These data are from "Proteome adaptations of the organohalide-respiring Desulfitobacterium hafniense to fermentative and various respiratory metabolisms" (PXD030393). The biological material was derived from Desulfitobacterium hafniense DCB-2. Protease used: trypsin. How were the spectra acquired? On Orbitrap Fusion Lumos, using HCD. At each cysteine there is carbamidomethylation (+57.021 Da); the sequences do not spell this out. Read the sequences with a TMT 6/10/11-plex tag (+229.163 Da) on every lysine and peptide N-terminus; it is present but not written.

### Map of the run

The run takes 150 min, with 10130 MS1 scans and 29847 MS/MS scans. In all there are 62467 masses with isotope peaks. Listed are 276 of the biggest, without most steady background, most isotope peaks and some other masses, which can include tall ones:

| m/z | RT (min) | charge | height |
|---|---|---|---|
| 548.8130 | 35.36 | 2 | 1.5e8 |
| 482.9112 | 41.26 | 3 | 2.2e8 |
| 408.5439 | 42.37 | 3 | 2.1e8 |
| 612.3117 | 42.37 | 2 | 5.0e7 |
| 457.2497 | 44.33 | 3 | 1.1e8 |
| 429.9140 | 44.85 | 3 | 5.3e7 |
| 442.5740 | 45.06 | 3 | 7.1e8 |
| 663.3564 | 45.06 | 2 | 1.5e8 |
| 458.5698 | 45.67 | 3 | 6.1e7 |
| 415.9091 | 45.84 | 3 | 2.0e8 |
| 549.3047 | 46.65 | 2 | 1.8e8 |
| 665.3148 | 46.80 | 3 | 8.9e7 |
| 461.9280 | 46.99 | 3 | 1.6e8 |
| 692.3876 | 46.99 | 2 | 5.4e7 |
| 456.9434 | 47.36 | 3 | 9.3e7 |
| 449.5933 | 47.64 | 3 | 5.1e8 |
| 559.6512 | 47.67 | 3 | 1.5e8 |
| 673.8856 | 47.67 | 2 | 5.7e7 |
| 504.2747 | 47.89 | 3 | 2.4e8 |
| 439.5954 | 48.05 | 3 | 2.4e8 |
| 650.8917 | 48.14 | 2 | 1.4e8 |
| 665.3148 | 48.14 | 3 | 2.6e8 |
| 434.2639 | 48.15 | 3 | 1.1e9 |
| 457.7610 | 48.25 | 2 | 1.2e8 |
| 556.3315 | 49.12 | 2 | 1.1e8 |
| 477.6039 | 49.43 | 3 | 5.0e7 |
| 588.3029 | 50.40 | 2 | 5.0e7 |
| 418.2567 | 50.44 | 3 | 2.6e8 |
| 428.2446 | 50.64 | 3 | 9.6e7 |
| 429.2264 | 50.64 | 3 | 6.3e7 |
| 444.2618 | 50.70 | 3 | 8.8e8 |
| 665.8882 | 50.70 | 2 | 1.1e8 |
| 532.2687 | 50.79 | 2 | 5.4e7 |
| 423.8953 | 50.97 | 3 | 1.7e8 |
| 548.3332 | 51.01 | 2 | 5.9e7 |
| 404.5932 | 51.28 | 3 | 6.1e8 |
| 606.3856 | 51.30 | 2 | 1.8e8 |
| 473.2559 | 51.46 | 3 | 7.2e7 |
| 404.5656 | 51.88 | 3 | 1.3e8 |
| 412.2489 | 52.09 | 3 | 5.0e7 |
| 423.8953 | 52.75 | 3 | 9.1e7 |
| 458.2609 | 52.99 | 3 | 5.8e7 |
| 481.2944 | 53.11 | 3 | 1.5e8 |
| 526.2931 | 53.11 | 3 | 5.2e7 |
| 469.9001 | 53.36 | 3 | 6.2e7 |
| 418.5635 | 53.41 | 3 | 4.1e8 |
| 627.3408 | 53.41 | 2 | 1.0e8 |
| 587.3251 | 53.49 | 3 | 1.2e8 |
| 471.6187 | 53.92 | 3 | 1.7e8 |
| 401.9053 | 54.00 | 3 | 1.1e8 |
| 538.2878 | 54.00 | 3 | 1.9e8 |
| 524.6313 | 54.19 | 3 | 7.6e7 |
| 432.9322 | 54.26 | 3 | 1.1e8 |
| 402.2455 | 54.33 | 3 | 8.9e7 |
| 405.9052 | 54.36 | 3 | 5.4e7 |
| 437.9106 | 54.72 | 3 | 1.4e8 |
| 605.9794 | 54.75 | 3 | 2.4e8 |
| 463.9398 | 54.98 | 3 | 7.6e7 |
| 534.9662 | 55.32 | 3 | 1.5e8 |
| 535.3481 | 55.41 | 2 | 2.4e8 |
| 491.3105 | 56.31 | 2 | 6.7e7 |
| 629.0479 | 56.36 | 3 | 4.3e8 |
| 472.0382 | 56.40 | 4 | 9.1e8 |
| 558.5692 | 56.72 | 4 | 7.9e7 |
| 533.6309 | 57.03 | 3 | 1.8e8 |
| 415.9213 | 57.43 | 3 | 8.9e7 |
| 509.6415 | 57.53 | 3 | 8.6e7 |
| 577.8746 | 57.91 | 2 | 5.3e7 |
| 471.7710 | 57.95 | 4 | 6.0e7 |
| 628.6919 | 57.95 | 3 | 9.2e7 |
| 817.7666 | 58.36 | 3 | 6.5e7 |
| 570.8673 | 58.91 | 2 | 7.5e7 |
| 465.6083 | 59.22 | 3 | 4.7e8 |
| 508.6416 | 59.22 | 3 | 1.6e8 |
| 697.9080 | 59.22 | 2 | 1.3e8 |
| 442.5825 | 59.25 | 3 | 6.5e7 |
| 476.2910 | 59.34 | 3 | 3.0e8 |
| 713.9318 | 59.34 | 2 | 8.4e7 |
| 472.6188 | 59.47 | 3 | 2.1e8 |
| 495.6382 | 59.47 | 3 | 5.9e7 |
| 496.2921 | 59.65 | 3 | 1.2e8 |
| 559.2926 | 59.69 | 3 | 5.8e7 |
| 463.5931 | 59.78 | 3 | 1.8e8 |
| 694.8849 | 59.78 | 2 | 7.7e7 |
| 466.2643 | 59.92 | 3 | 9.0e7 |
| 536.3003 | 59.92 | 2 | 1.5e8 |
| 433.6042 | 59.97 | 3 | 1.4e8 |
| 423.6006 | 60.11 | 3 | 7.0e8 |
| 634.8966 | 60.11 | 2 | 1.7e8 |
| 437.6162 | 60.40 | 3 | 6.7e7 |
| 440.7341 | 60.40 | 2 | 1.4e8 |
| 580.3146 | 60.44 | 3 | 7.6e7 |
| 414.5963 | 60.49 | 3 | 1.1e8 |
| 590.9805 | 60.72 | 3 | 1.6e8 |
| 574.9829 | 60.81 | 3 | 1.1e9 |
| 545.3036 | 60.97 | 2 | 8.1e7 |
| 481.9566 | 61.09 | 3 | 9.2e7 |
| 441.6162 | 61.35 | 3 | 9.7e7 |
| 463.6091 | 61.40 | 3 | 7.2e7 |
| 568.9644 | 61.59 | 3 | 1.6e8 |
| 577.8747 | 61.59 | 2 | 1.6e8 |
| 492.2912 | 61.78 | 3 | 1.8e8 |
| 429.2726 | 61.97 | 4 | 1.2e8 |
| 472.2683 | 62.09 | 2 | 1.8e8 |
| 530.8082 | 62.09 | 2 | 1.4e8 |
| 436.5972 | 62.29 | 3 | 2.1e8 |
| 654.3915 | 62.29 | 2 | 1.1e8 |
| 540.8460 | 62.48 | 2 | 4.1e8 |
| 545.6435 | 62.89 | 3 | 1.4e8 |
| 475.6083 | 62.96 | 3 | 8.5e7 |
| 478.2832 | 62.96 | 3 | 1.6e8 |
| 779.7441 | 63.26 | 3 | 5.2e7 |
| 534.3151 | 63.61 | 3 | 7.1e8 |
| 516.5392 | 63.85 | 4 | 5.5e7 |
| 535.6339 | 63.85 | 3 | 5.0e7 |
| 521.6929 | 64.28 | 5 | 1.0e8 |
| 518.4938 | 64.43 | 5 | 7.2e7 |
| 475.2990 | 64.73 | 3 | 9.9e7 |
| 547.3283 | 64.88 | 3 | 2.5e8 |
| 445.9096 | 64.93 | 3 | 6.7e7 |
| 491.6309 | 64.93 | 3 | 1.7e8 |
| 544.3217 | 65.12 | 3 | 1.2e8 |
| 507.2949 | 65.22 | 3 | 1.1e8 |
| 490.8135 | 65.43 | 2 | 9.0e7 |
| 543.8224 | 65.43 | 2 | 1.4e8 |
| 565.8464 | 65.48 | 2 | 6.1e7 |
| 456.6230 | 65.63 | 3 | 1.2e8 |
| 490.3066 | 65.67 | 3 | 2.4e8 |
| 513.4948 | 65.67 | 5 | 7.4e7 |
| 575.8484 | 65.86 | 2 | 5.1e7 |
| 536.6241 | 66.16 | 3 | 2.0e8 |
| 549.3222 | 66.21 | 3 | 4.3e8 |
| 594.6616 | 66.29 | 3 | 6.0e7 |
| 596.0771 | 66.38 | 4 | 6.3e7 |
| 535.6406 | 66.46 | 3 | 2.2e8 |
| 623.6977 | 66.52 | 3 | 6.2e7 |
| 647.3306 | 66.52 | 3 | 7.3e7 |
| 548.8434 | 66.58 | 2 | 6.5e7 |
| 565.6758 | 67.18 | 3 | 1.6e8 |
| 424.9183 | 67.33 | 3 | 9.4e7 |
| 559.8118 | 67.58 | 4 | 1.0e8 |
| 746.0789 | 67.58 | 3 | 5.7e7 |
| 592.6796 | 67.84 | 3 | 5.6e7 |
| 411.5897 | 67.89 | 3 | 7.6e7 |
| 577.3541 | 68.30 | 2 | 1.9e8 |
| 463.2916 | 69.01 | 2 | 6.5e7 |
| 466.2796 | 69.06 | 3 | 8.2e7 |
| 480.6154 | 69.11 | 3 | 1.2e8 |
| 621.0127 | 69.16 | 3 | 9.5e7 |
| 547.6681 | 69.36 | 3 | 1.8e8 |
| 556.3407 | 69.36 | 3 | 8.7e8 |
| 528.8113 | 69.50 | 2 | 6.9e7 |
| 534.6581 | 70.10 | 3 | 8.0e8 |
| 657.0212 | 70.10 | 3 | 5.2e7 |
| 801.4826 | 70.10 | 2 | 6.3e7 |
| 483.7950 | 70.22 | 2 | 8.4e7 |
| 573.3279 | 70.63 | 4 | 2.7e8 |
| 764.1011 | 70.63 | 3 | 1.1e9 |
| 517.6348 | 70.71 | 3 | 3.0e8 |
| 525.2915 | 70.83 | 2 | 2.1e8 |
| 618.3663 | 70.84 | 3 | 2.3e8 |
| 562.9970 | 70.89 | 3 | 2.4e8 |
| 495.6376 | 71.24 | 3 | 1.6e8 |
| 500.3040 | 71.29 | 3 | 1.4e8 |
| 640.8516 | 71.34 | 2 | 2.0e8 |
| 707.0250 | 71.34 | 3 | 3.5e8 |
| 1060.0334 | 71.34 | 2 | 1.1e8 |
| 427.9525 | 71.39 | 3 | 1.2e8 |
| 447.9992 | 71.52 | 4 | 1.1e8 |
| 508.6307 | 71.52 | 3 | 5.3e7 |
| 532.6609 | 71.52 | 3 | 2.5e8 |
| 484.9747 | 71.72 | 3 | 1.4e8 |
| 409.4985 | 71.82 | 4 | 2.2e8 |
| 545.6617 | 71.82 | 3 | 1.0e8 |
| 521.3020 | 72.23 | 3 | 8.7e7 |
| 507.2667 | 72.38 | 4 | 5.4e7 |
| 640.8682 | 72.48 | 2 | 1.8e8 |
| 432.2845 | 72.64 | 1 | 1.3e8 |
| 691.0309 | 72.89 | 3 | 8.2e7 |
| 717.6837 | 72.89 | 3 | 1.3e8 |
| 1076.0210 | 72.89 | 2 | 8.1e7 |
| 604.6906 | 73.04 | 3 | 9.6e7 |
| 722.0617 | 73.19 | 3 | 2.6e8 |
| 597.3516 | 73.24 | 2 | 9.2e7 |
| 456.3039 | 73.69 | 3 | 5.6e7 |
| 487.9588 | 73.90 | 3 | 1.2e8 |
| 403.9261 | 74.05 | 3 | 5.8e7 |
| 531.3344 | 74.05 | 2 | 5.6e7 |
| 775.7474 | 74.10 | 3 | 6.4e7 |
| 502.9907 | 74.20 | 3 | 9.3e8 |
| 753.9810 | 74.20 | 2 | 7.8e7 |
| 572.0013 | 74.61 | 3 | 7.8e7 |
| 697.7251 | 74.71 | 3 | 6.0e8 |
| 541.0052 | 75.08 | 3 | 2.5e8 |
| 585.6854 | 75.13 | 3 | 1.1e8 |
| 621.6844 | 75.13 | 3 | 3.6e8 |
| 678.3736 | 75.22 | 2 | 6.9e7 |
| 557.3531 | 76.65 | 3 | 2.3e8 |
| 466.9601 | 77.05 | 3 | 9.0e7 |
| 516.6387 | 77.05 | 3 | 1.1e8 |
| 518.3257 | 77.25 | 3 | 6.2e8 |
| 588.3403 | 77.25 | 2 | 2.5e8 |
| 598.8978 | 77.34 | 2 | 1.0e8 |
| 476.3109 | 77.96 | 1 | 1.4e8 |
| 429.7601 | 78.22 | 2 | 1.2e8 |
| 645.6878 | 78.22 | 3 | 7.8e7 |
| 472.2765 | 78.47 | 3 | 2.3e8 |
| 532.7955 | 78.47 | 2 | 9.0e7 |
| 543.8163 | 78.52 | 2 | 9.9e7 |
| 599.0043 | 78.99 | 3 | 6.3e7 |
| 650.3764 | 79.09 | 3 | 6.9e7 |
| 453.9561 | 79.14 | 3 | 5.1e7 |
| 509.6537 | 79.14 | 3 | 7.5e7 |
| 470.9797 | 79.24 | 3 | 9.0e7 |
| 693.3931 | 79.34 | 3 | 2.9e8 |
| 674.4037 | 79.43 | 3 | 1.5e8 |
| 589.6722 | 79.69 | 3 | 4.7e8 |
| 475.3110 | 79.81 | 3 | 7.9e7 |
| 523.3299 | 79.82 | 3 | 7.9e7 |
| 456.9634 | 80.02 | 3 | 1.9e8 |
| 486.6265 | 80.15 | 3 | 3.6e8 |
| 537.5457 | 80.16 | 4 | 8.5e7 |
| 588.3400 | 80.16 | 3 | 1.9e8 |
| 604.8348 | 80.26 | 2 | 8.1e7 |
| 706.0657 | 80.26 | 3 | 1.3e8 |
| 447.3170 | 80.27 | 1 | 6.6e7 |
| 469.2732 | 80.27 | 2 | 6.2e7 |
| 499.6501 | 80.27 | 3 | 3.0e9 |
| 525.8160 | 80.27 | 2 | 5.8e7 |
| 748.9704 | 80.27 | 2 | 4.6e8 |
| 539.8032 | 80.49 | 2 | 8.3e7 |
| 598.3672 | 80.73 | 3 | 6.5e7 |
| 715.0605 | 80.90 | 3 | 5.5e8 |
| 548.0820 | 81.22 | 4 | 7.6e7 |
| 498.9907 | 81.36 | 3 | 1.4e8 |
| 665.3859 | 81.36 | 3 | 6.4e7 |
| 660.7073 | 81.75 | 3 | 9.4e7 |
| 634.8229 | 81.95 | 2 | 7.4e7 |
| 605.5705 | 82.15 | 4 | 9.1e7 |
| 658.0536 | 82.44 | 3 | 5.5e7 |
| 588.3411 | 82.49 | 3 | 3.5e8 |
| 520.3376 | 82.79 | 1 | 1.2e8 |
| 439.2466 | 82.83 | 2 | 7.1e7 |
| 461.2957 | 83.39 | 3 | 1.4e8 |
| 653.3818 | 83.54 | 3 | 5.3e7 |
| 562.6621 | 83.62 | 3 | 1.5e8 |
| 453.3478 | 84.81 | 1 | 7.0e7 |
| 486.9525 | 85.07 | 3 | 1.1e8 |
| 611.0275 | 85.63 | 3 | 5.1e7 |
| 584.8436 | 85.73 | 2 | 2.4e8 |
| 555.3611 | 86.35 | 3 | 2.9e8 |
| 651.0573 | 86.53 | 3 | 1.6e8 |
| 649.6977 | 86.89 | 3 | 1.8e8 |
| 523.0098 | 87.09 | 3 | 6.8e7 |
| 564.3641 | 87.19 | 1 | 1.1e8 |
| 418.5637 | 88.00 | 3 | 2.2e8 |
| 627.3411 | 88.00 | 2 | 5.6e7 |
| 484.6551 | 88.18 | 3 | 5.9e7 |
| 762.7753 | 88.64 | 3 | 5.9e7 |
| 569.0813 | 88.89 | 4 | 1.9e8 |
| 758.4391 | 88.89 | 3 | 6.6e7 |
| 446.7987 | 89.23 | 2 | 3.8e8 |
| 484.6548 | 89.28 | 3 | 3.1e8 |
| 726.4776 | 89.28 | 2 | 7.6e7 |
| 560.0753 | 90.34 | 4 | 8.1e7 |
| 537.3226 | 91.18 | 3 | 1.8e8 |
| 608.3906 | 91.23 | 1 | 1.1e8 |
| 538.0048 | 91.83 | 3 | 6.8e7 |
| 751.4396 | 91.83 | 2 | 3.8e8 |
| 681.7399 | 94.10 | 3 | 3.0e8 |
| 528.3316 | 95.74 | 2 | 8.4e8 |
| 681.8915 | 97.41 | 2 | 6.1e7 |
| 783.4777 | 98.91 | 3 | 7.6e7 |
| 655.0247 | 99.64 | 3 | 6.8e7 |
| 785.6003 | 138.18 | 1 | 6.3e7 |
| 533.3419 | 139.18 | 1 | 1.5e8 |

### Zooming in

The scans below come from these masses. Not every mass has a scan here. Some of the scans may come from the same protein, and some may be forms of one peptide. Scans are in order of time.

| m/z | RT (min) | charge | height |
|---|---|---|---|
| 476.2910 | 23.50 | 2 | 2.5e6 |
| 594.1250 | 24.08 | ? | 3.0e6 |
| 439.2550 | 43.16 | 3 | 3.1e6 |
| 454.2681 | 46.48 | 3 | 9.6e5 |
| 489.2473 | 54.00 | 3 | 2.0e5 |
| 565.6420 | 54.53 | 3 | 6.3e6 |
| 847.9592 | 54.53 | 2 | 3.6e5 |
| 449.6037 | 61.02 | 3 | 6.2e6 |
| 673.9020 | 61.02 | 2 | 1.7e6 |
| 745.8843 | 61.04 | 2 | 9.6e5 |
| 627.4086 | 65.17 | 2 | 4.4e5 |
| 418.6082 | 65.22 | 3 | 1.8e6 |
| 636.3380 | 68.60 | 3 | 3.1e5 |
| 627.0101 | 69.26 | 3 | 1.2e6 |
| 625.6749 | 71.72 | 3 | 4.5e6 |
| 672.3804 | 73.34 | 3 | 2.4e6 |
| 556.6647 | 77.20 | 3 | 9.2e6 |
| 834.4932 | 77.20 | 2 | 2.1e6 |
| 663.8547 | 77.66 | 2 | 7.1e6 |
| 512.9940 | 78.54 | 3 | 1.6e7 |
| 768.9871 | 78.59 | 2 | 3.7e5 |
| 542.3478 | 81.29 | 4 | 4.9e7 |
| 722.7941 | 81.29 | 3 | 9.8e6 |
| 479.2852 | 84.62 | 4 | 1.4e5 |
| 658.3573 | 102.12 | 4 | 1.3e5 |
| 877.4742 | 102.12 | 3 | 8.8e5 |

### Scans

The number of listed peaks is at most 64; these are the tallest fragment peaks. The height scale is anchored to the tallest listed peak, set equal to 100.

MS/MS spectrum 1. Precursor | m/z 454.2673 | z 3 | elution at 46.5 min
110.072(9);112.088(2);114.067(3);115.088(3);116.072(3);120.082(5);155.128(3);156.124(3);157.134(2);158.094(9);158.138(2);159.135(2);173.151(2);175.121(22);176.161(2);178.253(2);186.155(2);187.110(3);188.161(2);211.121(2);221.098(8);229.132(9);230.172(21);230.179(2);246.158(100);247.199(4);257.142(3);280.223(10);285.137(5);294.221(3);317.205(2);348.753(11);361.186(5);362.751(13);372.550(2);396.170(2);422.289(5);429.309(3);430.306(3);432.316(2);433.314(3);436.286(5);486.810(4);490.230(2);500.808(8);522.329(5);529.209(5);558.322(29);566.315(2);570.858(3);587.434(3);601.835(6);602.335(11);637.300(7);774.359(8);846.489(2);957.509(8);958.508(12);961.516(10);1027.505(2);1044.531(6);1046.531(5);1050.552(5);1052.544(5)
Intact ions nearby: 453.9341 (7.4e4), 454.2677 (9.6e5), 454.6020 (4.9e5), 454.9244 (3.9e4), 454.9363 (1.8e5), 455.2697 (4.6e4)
Possible sequences: {"KHFEDAR": 0.99}
Assigned peaks: 175.121 = y1, 246.158 = y2, 361.186 = y3, 490.230 = y4, 637.300 = y5, 774.359 = y6, 587.434 = b1, 294.221 = b1++, 362.751 = b2++, 436.286 = b3++, 500.808 = b4++, 558.322 = b5++, 158.094 = y1-NH3, 229.132 = y2-NH3, 257.142 = internal-HF-CO, 285.137 = internal-HF, 529.209 = internal-HFED, 110.072 = imm H, 112.088 = imm R-NH3, 120.082 = imm F, 230.172 = tag ion

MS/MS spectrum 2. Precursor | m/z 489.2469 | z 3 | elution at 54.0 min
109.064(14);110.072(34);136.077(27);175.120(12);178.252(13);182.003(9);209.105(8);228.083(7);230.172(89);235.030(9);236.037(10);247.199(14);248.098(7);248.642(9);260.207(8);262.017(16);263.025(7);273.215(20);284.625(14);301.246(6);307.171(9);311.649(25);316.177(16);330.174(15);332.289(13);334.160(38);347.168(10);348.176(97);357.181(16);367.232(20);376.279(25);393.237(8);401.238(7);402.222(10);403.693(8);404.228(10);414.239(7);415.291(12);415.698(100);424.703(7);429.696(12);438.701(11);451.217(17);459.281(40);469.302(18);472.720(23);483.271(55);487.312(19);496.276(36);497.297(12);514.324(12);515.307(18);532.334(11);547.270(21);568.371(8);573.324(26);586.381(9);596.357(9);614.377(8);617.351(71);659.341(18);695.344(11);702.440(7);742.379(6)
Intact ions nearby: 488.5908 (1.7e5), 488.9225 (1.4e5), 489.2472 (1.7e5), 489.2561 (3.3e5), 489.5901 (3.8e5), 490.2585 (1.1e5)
Possible sequences: {"HEYM(ox)IPM(ox)QR": 0.99}
Assigned peaks: 175.120 = y1, 547.270 = y4, 367.232 = b1, 496.276 = b2, 248.642 = b2++, 659.341 = b3, 330.174 = b3++, 403.693 = b4++, 483.271 = y4-CH4SO, 596.357 = y5-CH4SO, 742.379 = b4-CH4SO, 110.072 = imm H, 136.077 = imm Y, 230.172 = tag ion

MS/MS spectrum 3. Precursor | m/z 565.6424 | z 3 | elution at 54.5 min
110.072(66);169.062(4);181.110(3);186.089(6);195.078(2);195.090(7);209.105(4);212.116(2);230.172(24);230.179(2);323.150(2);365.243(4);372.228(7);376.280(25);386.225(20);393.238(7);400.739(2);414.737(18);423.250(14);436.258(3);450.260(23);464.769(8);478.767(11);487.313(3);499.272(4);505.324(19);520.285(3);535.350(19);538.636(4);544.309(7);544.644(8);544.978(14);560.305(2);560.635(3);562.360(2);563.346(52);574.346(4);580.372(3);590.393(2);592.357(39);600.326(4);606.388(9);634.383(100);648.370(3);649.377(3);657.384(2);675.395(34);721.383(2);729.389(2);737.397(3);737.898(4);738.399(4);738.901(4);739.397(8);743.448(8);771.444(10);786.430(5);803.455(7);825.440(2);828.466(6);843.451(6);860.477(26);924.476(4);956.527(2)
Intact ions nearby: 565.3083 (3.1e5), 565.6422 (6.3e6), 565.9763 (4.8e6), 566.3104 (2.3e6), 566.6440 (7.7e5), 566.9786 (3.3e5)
Possible sequences: {"YGIAHGQM(ox)SEK": 0.99}
Assigned peaks: 376.280 = y1, 505.324 = y2, 592.357 = y3, 739.397 = y4, 924.476 = y6, 393.238 = b1, 450.260 = b2, 563.346 = b3, 634.383 = b4, 771.444 = b5, 386.225 = b5++, 828.466 = b6, 414.737 = b6++, 956.527 = b7, 478.767 = b7++, 487.313 = y2-H2O, 574.346 = y3-H2O, 675.395 = y4-CH4SO, 721.383 = y4-H2O, 803.455 = y5-CH4SO, 860.477 = y6-CH4SO, 365.243 = a1, 535.350 = a3, 606.388 = a4, 743.448 = a5, 544.309 = p-CH4SO+++, 181.110 = internal-AH-CO, 186.089 = internal-GQ, 195.090 = internal-HG, 209.105 = internal-AH, 323.150 = internal-HGQ, 110.072 = imm H, 230.172 = tag ion, 544.644 = p-CH4SO+++ isotope, 544.978 = p-CH4SO+++ 2nd isotope

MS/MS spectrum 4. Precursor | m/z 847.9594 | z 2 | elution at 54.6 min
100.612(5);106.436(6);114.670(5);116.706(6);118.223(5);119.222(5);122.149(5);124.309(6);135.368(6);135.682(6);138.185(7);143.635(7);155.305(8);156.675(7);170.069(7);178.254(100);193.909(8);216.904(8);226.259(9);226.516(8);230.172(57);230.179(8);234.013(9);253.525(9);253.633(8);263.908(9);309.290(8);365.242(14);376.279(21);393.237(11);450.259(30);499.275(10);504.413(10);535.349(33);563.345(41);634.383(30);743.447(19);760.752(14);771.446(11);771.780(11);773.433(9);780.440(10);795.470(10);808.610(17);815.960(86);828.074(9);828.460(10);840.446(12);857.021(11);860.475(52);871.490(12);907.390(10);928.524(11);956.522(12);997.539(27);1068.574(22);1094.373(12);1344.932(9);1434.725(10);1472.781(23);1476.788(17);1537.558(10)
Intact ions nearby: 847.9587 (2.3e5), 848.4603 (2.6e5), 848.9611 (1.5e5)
Same neutral mass as scan 3, in a different charge state and at about the same time. Shared peaks include that scan's b1, b2, b3, b4, b5, b6, b7 and y1.
Possible sequences: {"YGIAHGQM(ox)SEK": 0.99}
Assigned peaks: 376.279 = y1, 393.237 = b1, 450.259 = b2, 563.345 = b3, 634.383 = b4, 771.446 = b5, 828.460 = b6, 956.522 = b7, 860.475 = y6-CH4SO, 997.539 = y7-CH4SO, 1068.574 = y8-CH4SO, 365.242 = a1, 535.349 = a3, 743.447 = a5, 928.524 = a7, 815.960 = p-CH4SO++, 230.172 = tag ion

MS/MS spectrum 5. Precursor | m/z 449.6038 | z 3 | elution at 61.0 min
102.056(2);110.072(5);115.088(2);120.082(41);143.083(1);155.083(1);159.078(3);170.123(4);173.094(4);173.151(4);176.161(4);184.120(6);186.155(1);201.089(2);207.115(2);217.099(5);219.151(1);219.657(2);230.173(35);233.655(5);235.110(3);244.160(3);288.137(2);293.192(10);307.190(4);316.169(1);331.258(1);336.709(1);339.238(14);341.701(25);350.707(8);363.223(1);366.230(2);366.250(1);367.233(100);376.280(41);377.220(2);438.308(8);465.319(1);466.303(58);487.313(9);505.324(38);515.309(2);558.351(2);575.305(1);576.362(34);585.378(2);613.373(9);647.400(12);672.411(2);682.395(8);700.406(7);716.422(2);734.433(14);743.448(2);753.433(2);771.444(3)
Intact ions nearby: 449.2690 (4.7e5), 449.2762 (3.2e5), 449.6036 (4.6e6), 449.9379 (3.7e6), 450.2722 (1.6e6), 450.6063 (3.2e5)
Possible sequences: {"HVFSAAEK": 0.99}
Assigned peaks: 376.280 = y1, 505.324 = y2, 576.362 = y3, 647.400 = y4, 734.433 = y5, 367.233 = b1, 184.120 = b1++, 466.303 = b2, 233.655 = b2++, 613.373 = b3, 307.190 = b3++, 700.406 = b4, 350.707 = b4++, 771.444 = b5, 487.313 = y2-H2O, 244.160 = y2-H2O++, 558.351 = y3-H2O, 716.422 = y5-H2O, 682.395 = b4-H2O, 341.701 = b4-H2O++, 753.433 = b5-H2O, 377.220 = b5-H2O++, 339.238 = a1, 438.308 = a2, 585.378 = a3, 672.411 = a4, 743.448 = a5, 115.088 = internal-AA-CO, 143.083 = internal-AA, 159.078 = internal-SA, 173.094 = internal-AE-CO, 201.089 = internal-AE, 207.115 = internal-FS-CO, 217.099 = internal-FS-H2O, 235.110 = internal-FS, 102.056 = imm E, 110.072 = imm H, 120.082 = imm F, 230.173 = tag ion

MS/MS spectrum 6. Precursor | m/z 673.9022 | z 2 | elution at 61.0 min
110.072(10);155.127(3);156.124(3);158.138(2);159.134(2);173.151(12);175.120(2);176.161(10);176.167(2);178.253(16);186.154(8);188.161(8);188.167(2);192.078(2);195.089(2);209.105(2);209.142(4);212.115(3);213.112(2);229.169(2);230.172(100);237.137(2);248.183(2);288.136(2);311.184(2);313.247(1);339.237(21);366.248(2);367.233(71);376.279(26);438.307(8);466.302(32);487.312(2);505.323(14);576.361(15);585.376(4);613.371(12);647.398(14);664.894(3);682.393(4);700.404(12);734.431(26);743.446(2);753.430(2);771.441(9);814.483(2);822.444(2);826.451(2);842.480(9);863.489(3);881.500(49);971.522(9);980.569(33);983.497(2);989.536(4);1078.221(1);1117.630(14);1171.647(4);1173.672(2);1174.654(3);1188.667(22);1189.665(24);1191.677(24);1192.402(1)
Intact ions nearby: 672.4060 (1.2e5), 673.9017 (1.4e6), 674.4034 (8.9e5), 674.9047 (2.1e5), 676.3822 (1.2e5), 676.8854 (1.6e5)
The same neutral mass as scan 5, in a different charge state and at about the same time. The peaks in common include scan 5's b3, b4, b5, y1, y2, y3, y4 and y5.
Possible sequences: {"HVFSAAEK": 0.99}
Assigned peaks: 376.279 = y1, 505.323 = y2, 576.361 = y3, 647.398 = y4, 734.431 = y5, 881.500 = y6, 980.569 = y7, 367.233 = b1, 466.302 = b2, 613.371 = b3, 700.404 = b4, 771.441 = b5, 842.480 = b6, 971.522 = b7, 487.312 = y2-H2O, 863.489 = y6-H2O, 682.393 = b4-H2O, 753.430 = b5-H2O, 339.237 = a1, 438.307 = a2, 585.376 = a3, 743.446 = a5, 814.483 = a6, 664.894 = p-H2O++, 110.072 = imm H, 230.172 = tag ion

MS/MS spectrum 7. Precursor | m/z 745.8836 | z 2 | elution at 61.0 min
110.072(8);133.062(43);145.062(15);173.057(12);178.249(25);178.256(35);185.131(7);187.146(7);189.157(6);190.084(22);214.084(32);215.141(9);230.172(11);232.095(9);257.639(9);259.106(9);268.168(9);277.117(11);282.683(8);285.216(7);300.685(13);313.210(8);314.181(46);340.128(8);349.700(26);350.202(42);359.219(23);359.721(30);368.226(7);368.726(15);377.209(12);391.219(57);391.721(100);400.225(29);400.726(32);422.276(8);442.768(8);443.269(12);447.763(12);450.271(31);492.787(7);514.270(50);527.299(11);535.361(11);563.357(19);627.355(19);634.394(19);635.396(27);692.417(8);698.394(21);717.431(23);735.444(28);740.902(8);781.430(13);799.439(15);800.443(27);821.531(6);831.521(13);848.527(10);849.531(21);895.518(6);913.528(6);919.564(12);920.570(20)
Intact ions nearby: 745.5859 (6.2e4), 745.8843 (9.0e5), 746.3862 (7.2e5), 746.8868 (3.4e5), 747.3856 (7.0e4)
Possible sequences: {"M(ox)HLATLASGSSGN": 0.98}
Assigned peaks: 133.062 = y1, 190.084 = y2, 277.117 = y3, 377.209 = b1, 514.270 = b2, 627.355 = b3, 698.394 = b4, 799.439 = b5, 173.057 = y2-NH3, 259.106 = y3-H2O, 450.271 = b2-CH4SO, 563.357 = b3-CH4SO, 634.394 = b4-CH4SO, 735.444 = b5-CH4SO, 781.430 = b5-H2O, 848.527 = b6-CH4SO, 447.763 = b6-H2O++, 919.564 = b7-CH4SO, 214.084 = internal-SGS-H2O, 232.095 = internal-SGS, 110.072 = imm H, 230.172 = tag ion

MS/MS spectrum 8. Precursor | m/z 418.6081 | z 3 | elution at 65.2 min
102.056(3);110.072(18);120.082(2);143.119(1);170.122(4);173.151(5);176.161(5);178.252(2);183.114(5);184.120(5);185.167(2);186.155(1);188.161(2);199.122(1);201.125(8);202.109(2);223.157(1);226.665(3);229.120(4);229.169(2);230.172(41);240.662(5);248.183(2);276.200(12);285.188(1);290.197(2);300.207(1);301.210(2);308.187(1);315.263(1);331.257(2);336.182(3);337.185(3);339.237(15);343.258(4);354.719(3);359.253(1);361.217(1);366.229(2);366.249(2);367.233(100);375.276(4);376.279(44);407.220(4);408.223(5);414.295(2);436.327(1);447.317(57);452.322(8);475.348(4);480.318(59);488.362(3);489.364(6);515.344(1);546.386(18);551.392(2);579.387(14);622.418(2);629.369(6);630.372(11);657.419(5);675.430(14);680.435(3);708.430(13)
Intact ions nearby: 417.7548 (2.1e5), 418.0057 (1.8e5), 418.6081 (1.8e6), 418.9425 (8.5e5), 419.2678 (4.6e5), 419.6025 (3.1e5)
Possible sequences: {"HLVEVAK": 0.98}
Assigned peaks: 376.279 = y1, 447.317 = y2, 546.386 = y3, 675.430 = y4, 367.233 = b1, 184.120 = b1++, 480.318 = b2, 240.662 = b2++, 579.387 = b3, 290.197 = b3++, 708.430 = b4, 354.719 = b4++, 359.253 = y1-NH3, 657.419 = y4-H2O, 339.237 = a1, 452.322 = a2, 551.392 = a3, 680.435 = a4, 201.125 = internal-VE-CO, 229.120 = internal-VE, 102.056 = imm E, 110.072 = imm H, 230.172 = tag ion

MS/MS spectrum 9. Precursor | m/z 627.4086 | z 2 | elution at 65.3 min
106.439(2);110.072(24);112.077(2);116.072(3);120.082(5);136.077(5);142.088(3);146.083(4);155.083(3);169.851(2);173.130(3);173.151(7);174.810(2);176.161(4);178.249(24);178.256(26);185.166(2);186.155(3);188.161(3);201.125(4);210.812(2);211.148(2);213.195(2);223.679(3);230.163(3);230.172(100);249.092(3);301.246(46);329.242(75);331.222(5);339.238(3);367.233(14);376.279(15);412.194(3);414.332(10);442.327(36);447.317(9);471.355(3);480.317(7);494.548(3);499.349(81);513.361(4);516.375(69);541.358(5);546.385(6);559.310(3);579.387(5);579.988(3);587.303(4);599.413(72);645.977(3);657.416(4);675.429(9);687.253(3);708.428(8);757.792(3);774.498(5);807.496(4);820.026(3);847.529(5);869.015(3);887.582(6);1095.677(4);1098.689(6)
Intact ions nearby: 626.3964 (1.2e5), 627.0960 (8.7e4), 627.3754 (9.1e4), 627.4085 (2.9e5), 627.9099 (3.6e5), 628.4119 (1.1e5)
The same neutral mass as scan 8, at another charge and at about the same time. The peaks in common include scan 8's b1, b2, b3, b4, y1, y2, y3 and y4.
Possible sequences: {"HLVEVAK": 0.90}
Assigned peaks: 376.279 = y1, 447.317 = y2, 546.385 = y3, 675.429 = y4, 774.498 = y5, 887.582 = y6, 367.233 = b1, 480.317 = b2, 579.387 = b3, 708.428 = b4, 807.496 = b5, 657.416 = y4-H2O, 339.238 = a1, 110.072 = imm H, 230.172 = tag ion

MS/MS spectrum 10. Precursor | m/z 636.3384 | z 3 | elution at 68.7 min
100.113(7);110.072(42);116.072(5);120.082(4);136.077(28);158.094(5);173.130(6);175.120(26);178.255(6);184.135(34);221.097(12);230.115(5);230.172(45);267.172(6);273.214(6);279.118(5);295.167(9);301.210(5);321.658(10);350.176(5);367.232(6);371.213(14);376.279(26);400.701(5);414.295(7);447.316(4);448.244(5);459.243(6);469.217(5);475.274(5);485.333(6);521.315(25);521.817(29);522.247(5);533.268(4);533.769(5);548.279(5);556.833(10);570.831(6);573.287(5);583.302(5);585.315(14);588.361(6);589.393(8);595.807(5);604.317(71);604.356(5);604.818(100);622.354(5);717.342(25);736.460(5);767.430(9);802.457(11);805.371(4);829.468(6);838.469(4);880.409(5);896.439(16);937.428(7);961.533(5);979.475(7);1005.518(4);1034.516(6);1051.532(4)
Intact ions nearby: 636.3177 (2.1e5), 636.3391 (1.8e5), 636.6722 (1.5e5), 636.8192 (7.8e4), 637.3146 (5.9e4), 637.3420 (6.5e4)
Possible sequences: {"W(diox)HNTNEQFNVK": 0.75, "none of these": 0.25}
Assigned peaks: 376.279 = y1, 589.393 = y3, 736.460 = y4, 448.244 = b1, 350.176 = b3++, 400.701 = b4++, 522.247 = b6++, 896.439 = b5-H2O, 110.072 = imm H, 120.082 = imm F, 230.172 = tag ion

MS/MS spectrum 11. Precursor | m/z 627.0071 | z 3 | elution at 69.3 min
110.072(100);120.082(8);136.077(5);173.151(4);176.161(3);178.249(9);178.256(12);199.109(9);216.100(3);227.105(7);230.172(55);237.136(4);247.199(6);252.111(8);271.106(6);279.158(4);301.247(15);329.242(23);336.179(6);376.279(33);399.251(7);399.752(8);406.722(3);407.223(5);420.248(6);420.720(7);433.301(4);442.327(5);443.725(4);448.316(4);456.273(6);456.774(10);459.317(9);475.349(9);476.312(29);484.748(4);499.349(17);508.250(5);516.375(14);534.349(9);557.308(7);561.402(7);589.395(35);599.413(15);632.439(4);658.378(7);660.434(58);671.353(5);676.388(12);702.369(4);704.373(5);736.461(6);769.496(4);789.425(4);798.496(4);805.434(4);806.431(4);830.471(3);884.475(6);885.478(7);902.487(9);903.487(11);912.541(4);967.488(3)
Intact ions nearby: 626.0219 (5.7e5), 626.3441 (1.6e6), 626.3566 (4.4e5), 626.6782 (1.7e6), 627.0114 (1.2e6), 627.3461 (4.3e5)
Possible sequences: {"W(kyn)HNTNEQFNVK": 0.90}
Assigned peaks: 376.279 = y1, 475.349 = y2, 589.395 = y3, 736.461 = y4, 420.248 = b1, 557.308 = b2, 279.158 = b2++, 671.353 = b3, 336.179 = b3++, 443.725 = b5++, 508.250 = b6++, 110.072 = imm H, 120.082 = imm F, 230.172 = tag ion

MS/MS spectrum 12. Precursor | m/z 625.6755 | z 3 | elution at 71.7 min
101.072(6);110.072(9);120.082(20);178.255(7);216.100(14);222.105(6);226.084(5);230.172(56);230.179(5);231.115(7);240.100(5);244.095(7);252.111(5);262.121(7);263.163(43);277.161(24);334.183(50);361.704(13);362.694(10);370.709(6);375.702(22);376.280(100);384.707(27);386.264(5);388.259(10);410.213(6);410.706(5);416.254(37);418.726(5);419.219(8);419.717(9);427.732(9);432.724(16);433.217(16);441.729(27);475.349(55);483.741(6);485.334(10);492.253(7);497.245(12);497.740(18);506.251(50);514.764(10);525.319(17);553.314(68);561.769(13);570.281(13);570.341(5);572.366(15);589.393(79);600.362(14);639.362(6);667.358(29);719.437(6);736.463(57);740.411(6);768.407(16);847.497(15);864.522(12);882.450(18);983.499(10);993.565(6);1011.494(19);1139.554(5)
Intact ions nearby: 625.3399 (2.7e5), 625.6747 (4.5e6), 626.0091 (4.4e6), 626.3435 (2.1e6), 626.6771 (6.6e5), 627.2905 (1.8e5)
Compared with scan 11, this peptide measures about 3.99 Da lighter. The peaks in common include scan 11's y1, y2, y3 and y4. Moved by the same mass, divided by the ion's charge: scan 11's b1 to 416.254, b2 to 553.314, b2++ to 277.161, b3 to 667.358, b3++ to 334.183.
Possible sequences: {"WHNTNEQFNVK": 0.99}
Assigned peaks: 376.280 = y1, 475.349 = y2, 589.393 = y3, 736.463 = y4, 864.522 = y5, 993.565 = y6, 416.254 = b1, 553.314 = b2, 277.161 = b2++, 667.358 = b3, 334.183 = b3++, 768.407 = b4, 384.707 = b4++, 882.450 = b5, 441.729 = b5++, 1011.494 = b6, 506.251 = b6++, 1139.554 = b7, 570.281 = b7++, 572.366 = y3-NH3, 719.437 = y4-NH3, 847.497 = y5-NH3, 375.702 = b4-H2O++, 432.724 = b5-H2O++, 433.217 = b5-NH3++, 497.245 = b6-H2O++, 497.740 = b6-NH3++, 561.769 = b7-NH3++, 388.259 = a1, 525.319 = a2, 639.362 = a3, 740.411 = a4, 983.499 = a6, 216.100 = internal-NT, 226.084 = internal-NE-H2O, 244.095 = internal-NE, 252.111 = internal-HN, 262.121 = internal-FN, 101.072 = imm Q, 110.072 = imm H, 120.082 = imm F, 230.172 = tag ion

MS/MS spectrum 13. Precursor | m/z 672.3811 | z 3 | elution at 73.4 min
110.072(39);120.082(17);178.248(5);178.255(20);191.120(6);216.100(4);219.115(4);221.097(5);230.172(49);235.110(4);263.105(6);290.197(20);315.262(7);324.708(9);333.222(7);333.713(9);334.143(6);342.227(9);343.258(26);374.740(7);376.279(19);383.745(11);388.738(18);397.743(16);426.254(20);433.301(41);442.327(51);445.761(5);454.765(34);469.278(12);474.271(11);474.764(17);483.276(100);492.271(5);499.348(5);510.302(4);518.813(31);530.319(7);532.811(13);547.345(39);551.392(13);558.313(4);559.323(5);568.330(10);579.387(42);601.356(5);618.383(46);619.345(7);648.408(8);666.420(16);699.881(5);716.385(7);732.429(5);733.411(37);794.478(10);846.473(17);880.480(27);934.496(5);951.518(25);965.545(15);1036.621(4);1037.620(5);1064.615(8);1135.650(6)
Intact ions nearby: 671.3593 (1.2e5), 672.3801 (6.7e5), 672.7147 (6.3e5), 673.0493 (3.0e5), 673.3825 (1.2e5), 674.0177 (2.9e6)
Possible sequences: {"LVHSQGGGVAFDANGK": 0.99}
Assigned peaks: 376.279 = y1, 433.301 = y2, 547.345 = y3, 618.383 = y4, 733.411 = y5, 880.480 = y6, 951.518 = y7, 343.258 = b1, 442.327 = b2, 579.387 = b3, 290.197 = b3++, 666.420 = b4, 333.713 = b4++, 794.478 = b5, 397.743 = b5++, 426.254 = b6++, 454.765 = b7++, 965.545 = b8, 483.276 = b8++, 1064.615 = b9, 532.811 = b9++, 1135.650 = b10, 568.330 = b10++, 530.319 = y3-NH3, 601.356 = y4-NH3, 716.385 = y5-NH3, 934.496 = y7-NH3, 648.408 = b4-H2O, 324.708 = b4-H2O++, 388.738 = b5-H2O++, 445.761 = b7-H2O++, 474.271 = b8-H2O++, 474.764 = b8-NH3++, 559.323 = b10-H2O++, 315.262 = a1, 551.392 = a3, 1036.621 = a9, 191.120 = internal-AF-CO, 216.100 = internal-SQ, 219.115 = internal-AF, 235.110 = internal-FD-CO, 263.105 = internal-FD, 334.143 = internal-AFD, 110.072 = imm H, 120.082 = imm F, 230.172 = tag ion, 1037.620 = a9 isotope

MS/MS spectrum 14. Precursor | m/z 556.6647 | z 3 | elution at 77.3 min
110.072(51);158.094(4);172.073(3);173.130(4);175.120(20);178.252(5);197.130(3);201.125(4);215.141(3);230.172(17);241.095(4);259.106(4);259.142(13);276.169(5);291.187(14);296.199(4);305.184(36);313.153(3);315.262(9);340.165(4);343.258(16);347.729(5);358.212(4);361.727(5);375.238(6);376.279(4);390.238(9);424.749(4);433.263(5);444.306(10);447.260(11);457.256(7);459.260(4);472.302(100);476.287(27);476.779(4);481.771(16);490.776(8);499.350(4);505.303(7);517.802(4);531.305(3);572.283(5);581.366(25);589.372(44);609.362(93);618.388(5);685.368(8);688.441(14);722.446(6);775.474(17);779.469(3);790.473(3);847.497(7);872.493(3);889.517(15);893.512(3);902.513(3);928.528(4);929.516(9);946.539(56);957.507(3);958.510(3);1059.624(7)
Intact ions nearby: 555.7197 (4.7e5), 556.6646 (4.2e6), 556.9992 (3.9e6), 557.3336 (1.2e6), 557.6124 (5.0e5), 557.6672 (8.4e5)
Possible sequences: {"IEHIGNSVITVTR": 0.99}
Assigned peaks: 175.120 = y1, 276.169 = y2, 375.238 = y3, 476.287 = y4, 589.372 = y5, 688.441 = y6, 775.474 = y7, 889.517 = y8, 946.539 = y9, 1059.624 = y10, 343.258 = b1, 472.302 = b2, 609.362 = b3, 305.184 = b3++, 722.446 = b4, 361.727 = b4++, 779.469 = b5, 390.238 = b5++, 893.512 = b6, 447.260 = b6++, 490.776 = b7++, 158.094 = y1-NH3, 259.142 = y2-NH3, 358.212 = y3-NH3, 459.260 = y4-NH3, 872.493 = y8-NH3, 928.528 = y9-H2O, 929.516 = y9-NH3, 481.771 = b7-H2O++, 531.305 = b8-H2O++, 315.262 = a1, 444.306 = a2, 581.366 = a3, 172.073 = internal-GN, 173.130 = internal-TV-CO, 197.130 = internal-IT-H2O, 201.125 = internal-TV, 215.141 = internal-IT, 241.095 = internal-GNS-H2O, 259.106 = internal-GNS, 110.072 = imm H, 230.172 = tag ion

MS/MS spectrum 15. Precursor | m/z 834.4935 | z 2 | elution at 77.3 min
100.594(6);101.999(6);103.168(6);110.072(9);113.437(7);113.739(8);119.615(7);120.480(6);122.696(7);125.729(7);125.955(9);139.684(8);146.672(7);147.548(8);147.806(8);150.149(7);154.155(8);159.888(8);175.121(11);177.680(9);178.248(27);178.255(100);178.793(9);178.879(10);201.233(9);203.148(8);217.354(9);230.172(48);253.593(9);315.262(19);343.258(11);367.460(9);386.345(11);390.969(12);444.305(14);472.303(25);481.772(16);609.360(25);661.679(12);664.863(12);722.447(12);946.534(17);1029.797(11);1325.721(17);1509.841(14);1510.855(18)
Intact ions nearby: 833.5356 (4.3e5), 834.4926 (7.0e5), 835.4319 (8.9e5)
The same neutral mass as scan 14, at another charge and at about the same time. Shared peaks include scan 14's b1, b2, b3, b4, y1 and y9.
Possible sequences: {"IEHIGNSVITVTR": 0.90}
Assigned peaks: 175.121 = y1, 946.534 = y9, 1325.721 = y12, 343.258 = b1, 472.303 = b2, 609.360 = b3, 722.447 = b4, 481.772 = b7-H2O++, 315.262 = a1, 444.305 = a2, 110.072 = imm H, 230.172 = tag ion

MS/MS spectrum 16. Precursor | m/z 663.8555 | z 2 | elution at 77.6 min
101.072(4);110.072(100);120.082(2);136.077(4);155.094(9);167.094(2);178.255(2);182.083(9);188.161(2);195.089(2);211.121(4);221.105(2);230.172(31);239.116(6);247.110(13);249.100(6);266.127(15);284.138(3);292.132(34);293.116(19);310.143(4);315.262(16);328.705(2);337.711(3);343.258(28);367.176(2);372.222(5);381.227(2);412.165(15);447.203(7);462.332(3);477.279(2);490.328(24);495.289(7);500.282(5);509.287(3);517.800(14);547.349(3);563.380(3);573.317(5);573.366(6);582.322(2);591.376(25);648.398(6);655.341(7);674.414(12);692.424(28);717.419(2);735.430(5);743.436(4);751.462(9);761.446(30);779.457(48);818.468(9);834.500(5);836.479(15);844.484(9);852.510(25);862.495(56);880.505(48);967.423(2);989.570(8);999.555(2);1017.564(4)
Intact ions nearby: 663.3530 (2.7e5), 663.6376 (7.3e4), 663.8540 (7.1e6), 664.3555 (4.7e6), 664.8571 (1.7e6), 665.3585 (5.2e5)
Possible sequences: {"IFTTSTHQY": 0.99}
Assigned peaks: 182.083 = y1, 310.143 = y2, 447.203 = y3, 343.258 = b1, 490.328 = b2, 591.376 = b3, 692.424 = b4, 779.457 = b5, 880.505 = b6, 1017.564 = b7, 509.287 = b7++, 573.317 = b8++, 292.132 = y2-H2O, 293.116 = y2-NH3, 967.423 = y8-NH3, 573.366 = b3-H2O, 674.414 = b4-H2O, 761.446 = b5-H2O, 862.495 = b6-H2O, 999.555 = b7-H2O, 500.282 = b7-H2O++, 315.262 = a1, 462.332 = a2, 563.380 = a3, 751.462 = a5, 852.510 = a6, 989.570 = a7, 655.341 = p-NH3++, 211.121 = internal-TH-CO, 221.105 = internal-TH-H2O, 239.116 = internal-TH, 266.127 = internal-HQ, 367.176 = internal-THQ, 101.072 = imm Q, 110.072 = imm H, 120.082 = imm F, 136.077 = imm Y, 230.172 = tag ion

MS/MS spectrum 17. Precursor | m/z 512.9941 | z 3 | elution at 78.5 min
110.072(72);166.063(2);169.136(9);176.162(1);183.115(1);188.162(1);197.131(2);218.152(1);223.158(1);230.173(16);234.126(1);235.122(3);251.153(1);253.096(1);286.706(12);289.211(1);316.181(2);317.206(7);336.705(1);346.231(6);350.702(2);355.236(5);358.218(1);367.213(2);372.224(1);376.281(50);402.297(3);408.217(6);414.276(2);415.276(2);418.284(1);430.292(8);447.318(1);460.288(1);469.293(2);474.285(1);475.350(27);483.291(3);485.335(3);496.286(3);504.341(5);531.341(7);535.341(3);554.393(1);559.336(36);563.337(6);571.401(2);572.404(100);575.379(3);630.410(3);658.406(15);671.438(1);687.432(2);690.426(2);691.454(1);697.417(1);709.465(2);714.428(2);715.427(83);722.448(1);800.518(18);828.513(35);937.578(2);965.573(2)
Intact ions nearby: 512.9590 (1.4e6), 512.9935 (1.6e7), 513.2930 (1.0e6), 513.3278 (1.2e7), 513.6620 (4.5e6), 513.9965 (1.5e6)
Possible sequences: {"SLEVGLHPVK": 0.99}
Assigned peaks: 376.281 = y1, 475.350 = y2, 572.404 = y3, 286.706 = y3++, 709.465 = y4, 355.236 = y4++, 317.206 = b1, 430.292 = b2, 559.336 = b3, 658.406 = b4, 715.427 = b5, 828.513 = b6, 965.573 = b7, 483.291 = b7++, 554.393 = y3-H2O, 691.454 = y4-H2O, 697.417 = b5-H2O, 474.285 = b7-H2O++, 289.211 = a1, 402.297 = a2, 531.341 = a3, 630.410 = a4, 687.432 = a5, 800.518 = a6, 937.578 = a7, 169.136 = internal-PV-CO, 197.131 = internal-PV, 223.158 = internal-LH-CO, 235.122 = internal-HP, 251.153 = internal-LH, 110.072 = imm H, 230.173 = tag ion

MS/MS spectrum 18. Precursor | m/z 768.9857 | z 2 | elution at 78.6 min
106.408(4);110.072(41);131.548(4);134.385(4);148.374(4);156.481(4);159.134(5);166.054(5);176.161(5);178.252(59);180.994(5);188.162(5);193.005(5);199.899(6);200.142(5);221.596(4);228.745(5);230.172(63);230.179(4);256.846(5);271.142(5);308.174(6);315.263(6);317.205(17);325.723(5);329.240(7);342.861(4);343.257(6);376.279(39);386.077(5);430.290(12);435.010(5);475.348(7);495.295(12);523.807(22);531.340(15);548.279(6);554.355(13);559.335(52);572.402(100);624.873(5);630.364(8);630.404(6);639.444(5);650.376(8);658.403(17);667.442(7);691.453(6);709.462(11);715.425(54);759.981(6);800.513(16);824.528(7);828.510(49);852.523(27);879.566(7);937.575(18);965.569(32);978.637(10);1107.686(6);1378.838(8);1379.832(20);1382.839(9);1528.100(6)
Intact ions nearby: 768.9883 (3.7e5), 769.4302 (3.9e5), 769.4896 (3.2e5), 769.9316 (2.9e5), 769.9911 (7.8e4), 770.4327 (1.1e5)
The same neutral mass as scan 17, at another charge and at about the same time. Recurring here: scan 17's b4, b5, b6, b7, y1, y2, y3 and y4.
Possible sequences: {"SLEVGLHPVK": 0.99}
Assigned peaks: 376.279 = y1, 475.348 = y2, 572.402 = y3, 709.462 = y4, 879.566 = y6, 978.637 = y7, 1107.686 = y8, 317.205 = b1, 430.290 = b2, 559.335 = b3, 658.403 = b4, 715.425 = b5, 828.510 = b6, 965.569 = b7, 691.453 = y4-H2O, 531.340 = a3, 630.404 = a4, 800.513 = a6, 937.575 = a7, 759.981 = p-H2O++, 308.174 = internal-GLH, 110.072 = imm H, 230.172 = tag ion

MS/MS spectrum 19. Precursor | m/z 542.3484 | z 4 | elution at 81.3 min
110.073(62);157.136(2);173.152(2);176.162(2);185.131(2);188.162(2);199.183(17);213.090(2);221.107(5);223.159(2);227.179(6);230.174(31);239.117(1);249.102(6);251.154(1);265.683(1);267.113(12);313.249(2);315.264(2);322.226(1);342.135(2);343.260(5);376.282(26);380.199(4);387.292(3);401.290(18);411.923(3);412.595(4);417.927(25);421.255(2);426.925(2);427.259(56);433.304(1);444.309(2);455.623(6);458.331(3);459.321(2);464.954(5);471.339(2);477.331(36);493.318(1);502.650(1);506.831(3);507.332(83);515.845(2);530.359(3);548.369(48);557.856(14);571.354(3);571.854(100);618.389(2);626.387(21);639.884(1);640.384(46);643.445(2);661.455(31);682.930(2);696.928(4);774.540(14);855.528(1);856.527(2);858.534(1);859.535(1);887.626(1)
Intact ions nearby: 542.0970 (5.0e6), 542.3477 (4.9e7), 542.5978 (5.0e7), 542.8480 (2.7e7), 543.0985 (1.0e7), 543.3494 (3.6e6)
Possible sequences: {"LTKPDEHIIIATK": 0.99}
Assigned peaks: 376.282 = y1, 477.331 = y2, 548.369 = y3, 661.455 = y4, 774.540 = y5, 887.626 = y6, 343.260 = b1, 444.309 = b2, 401.290 = b3++, 507.332 = b5++, 571.854 = b6++, 640.384 = b7++, 427.259 = b7+++, 696.928 = b8++, 464.954 = b8+++, 502.650 = b9+++, 459.321 = y2-H2O, 530.359 = y3-H2O, 265.683 = y3-H2O++, 643.445 = y4-H2O, 322.226 = y4-H2O++, 315.264 = a1, 157.136 = internal-IA-CO, 185.131 = internal-IA, 199.183 = internal-II-CO, 213.090 = internal-PD, 223.159 = internal-HI-CO, 227.179 = internal-II, 239.117 = internal-EH-CO, 249.102 = internal-EH-H2O, 251.154 = internal-HI, 267.113 = internal-EH, 342.135 = internal-PDE, 380.199 = internal-EHI, 110.073 = imm H, 230.174 = tag ion

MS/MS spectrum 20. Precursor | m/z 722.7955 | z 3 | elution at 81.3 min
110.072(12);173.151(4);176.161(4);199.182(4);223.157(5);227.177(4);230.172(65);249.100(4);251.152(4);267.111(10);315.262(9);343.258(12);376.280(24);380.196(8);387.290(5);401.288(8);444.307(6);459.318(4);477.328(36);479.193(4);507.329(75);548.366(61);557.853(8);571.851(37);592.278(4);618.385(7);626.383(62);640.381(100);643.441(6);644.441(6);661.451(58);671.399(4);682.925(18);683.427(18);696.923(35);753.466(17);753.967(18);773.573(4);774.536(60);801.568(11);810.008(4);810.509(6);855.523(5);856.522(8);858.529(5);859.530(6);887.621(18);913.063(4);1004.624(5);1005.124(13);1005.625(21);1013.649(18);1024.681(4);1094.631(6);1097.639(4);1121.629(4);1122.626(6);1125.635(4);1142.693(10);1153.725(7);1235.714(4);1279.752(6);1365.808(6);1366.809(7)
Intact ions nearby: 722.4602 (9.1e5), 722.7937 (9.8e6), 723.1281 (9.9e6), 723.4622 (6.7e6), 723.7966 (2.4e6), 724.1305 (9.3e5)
Same neutral mass as scan 19, in a different charge state and at about the same time. Recurring here: scan 19's b7++, b8++, y1, y2, y3, y4, y5 and y6.
Possible sequences: {"LTKPDEHIIIATK": 0.99}
Assigned peaks: 376.280 = y1, 477.328 = y2, 548.366 = y3, 661.451 = y4, 774.536 = y5, 887.621 = y6, 1024.681 = y7, 1153.725 = y8, 1365.808 = y10, 343.258 = b1, 444.307 = b2, 801.568 = b3, 401.288 = b3++, 1013.649 = b5, 507.329 = b5++, 1142.693 = b6, 571.851 = b6++, 1279.752 = b7, 640.381 = b7++, 696.923 = b8++, 753.466 = b9++, 810.008 = b10++, 459.318 = y2-H2O, 643.441 = y4-H2O, 315.262 = a1, 773.573 = a3, 199.182 = internal-II-CO, 223.157 = internal-HI-CO, 227.177 = internal-II, 249.100 = internal-EH-H2O, 251.152 = internal-HI, 267.111 = internal-EH, 380.196 = internal-EHI, 479.193 = internal-PDEH, 592.278 = internal-PDEHI, 671.399 = internal-TKPD, 110.072 = imm H, 230.172 = tag ion, 753.967 = b9++ isotope, 810.509 = b10++ isotope, 1366.809 = y10 isotope

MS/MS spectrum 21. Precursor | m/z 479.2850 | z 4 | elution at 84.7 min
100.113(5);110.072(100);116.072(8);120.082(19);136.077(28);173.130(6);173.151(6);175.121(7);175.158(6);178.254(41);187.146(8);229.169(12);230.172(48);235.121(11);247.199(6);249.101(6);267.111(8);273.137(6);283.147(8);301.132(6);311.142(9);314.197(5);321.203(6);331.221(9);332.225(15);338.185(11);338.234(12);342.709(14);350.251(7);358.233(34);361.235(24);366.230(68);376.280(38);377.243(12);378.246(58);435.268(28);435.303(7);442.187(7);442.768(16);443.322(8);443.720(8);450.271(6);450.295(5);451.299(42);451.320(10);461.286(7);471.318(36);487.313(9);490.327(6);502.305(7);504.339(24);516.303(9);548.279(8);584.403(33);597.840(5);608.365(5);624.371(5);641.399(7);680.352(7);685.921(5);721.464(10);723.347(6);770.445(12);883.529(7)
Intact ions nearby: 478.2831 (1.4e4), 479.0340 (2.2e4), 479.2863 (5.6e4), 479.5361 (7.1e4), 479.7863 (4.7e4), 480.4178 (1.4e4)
Possible sequences: {"QIIHYFIEHQK": 0.99}
Assigned peaks: 376.280 = y1, 504.339 = y2, 641.399 = y3, 321.203 = y3++, 770.445 = y4, 883.529 = y5, 358.233 = b1, 471.318 = b2, 584.403 = b3, 721.464 = b4, 361.235 = b4++, 442.768 = b5++, 516.303 = b6++, 487.313 = y2-NH3, 624.371 = y3-NH3, 443.322 = a2, 249.101 = internal-EH-H2O, 267.111 = internal-EH, 273.137 = internal-HY-CO, 283.147 = internal-YF-CO, 301.132 = internal-HY, 311.142 = internal-YF, 110.072 = imm H, 120.082 = imm F, 136.077 = imm Y, 230.172 = tag ion

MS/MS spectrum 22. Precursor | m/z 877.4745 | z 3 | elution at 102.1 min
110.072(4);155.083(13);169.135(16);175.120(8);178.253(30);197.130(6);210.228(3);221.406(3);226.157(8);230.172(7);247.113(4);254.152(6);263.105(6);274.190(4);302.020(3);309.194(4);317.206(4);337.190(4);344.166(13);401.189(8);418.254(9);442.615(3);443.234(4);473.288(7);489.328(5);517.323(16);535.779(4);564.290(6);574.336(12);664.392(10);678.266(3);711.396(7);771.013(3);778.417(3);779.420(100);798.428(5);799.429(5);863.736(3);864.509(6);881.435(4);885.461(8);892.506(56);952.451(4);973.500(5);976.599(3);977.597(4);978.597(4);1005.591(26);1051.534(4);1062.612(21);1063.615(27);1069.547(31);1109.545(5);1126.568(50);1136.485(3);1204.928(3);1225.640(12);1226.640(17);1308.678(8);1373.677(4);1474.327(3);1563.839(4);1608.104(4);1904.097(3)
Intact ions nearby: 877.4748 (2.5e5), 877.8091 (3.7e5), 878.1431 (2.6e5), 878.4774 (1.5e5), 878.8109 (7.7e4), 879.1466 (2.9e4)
Possible sequences: {"STVFDLIGPVM(ox)VGPSSSHTAGAVR": 0.99}
Assigned peaks: 175.120 = y1, 274.190 = y2, 473.288 = y5, 574.336 = y6, 711.396 = y7, 798.428 = y8, 885.461 = y9, 443.234 = y9++, 1069.547 = y11, 1126.568 = y12, 1225.640 = y13, 317.206 = b1, 418.254 = b2, 517.323 = b3, 664.392 = b4, 779.420 = b5, 892.506 = b6, 1005.591 = b7, 1062.612 = b8, 1051.534 = y11-H2O, 1109.545 = y12-NH3, 1308.678 = y14-CH4SO, 489.328 = a3, 864.509 = a6, 977.597 = a7, 155.083 = internal-GP, 169.135 = internal-PV-CO, 197.130 = internal-PV, 247.113 = internal-VM(ox), 254.152 = internal-GPV, 263.105 = internal-FD, 344.166 = internal-PVM(ox), 401.189 = internal-GPVM(ox), 110.072 = imm H, 230.172 = tag ion, 799.429 = y8 isotope, 978.597 = a7 isotope, 1063.615 = b8 isotope, 1226.640 = y13 isotope

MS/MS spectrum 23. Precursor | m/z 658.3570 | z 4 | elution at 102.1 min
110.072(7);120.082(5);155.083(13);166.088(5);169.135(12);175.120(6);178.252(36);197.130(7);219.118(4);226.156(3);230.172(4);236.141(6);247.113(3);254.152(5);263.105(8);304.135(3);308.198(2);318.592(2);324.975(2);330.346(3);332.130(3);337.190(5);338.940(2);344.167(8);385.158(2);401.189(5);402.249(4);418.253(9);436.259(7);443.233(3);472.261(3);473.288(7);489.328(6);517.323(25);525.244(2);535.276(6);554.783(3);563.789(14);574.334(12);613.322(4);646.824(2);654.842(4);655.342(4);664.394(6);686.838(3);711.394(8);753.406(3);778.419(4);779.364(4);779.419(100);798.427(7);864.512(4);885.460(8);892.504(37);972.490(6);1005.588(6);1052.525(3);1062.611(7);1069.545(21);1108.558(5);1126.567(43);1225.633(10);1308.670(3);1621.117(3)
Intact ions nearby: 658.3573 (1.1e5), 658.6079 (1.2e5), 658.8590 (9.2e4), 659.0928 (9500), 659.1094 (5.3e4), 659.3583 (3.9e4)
The same neutral mass as scan 22, in a different charge state and at about the same time. Recurring here: that scan's y6, y7, y8, y9, y9++, y11, y12 and y13.
Possible sequences: {"STVFDLIGPVM(ox)VGPSSSHTAGAVR": 0.99}
Assigned peaks: 175.120 = y1, 402.249 = y4, 473.288 = y5, 574.334 = y6, 711.394 = y7, 798.427 = y8, 885.460 = y9, 443.233 = y9++, 972.490 = y10, 1069.545 = y11, 535.276 = y11++, 1126.567 = y12, 563.789 = y12++, 1225.633 = y13, 613.322 = y13++, 686.838 = y14++, 418.253 = b2, 517.323 = b3, 664.394 = b4, 779.419 = b5, 892.504 = b6, 1005.588 = b7, 1062.611 = b8, 1052.525 = y11-NH3, 1108.558 = y12-H2O, 554.783 = y12-H2O++, 1308.670 = y14-CH4SO, 654.842 = y14-CH4SO++, 489.328 = a3, 864.512 = a6, 155.083 = internal-GP, 169.135 = internal-PV-CO, 197.130 = internal-PV, 219.118 = internal-VM(ox)-CO, 247.113 = internal-VM(ox), 254.152 = internal-GPV, 263.105 = internal-FD, 304.135 = internal-M(ox)VG, 344.167 = internal-PVM(ox), 401.189 = internal-GPVM(ox), 110.072 = imm H, 120.082 = imm F, 230.172 = tag ion, 655.342 = y14-CH4SO++ isotope

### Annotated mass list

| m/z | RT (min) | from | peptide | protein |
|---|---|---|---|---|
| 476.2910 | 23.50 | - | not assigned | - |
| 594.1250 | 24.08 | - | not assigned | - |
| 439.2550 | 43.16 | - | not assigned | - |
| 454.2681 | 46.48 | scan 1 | KHFEDAR | Uncharacterized protein (B8FT05) |
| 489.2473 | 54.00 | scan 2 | HEYM(ox)IPM(ox)QR | Uncharacterized protein (B8FT05) |
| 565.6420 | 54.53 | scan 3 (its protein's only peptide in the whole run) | YGIAHGQM(ox)SEK | mfd (rests on one peptide) |
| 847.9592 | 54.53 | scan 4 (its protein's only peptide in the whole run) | YGIAHGQM(ox)SEK | mfd (rests on one peptide) |
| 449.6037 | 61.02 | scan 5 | HVFSAAEK | Transcriptional regulator, LysR family (B8G0C5) |
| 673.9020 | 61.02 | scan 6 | HVFSAAEK | Transcriptional regulator, LysR family (B8G0C5) |
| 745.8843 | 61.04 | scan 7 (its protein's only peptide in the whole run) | M(ox)HLATLASGSSGN | Beta-lactamase domain protein (B8G0H4) (rests on one peptide) |
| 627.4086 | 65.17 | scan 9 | HLVEVAK | Transcriptional regulator, LysR family (B8G0C5) |
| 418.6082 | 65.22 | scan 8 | HLVEVAK | Transcriptional regulator, LysR family (B8G0C5) |
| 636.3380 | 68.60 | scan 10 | W(diox)HNTNEQFNVK (uncertain) | SnoaL-like domain-containing protein (B8FZW8), if the peptide is right |
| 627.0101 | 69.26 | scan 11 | W(kyn)HNTNEQFNVK | SnoaL-like domain-containing protein (B8FZW8) |
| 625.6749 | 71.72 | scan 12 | WHNTNEQFNVK | SnoaL-like domain-containing protein (B8FZW8) |
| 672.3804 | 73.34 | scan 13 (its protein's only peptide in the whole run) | LVHSQGGGVAFDANGK | DUF4179 domain-containing protein (B8FS12) (rests on one peptide) |
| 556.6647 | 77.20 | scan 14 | IEHIGNSVITVTR | SnoaL-like domain-containing protein (B8FZW8) |
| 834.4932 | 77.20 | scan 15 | IEHIGNSVITVTR | SnoaL-like domain-containing protein (B8FZW8) |
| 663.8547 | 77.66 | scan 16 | IFTTSTHQY | gyrA |
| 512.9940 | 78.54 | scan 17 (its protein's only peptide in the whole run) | SLEVGLHPVK | moaA (rests on one peptide) |
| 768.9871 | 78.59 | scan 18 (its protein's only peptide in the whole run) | SLEVGLHPVK | moaA (rests on one peptide) |
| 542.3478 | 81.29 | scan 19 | LTKPDEHIIIATK | gyrA |
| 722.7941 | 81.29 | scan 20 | LTKPDEHIIIATK | gyrA |
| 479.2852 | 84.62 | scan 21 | QIIHYFIEHQK | gyrA |
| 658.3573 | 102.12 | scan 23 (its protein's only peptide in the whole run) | STVFDLIGPVM(ox)VGPSSSHTAGAVR | L-serine deaminase (B8FS64) (rests on one peptide) |
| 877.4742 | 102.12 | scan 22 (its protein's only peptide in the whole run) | STVFDLIGPVM(ox)VGPSSSHTAGAVR | L-serine deaminase (B8FS64) (rests on one peptide) |

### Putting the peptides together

- Scans 1 and 2: 2 peptides of Uncharacterized protein (Dhaf_4011, B8FT05). These scans cover residues 161-169 and 251-257 of its 347 residues.
- Scans 5, 6, 8 and 9: 2 peptides of Transcriptional regulator, LysR family (Dhaf_4866, B8G0C5). These scans cover residues 8-14 and 278-285 of its 304 residues.
- Scans 11, 12, 14 and 15: 2 peptides of SnoaL-like domain-containing protein (Dhaf_1132, B8FZW8). These scans cover residues 34-44 and 64-76 of its 124 residues. Scan 10 may belong here too.
- Scans 16, 19, 20 and 21: 3 peptides of DNA gyrase subunit A (gyrA, B8FXX1). These scans cover residues 351-361, 549-557 and 656-668 of its 828 residues.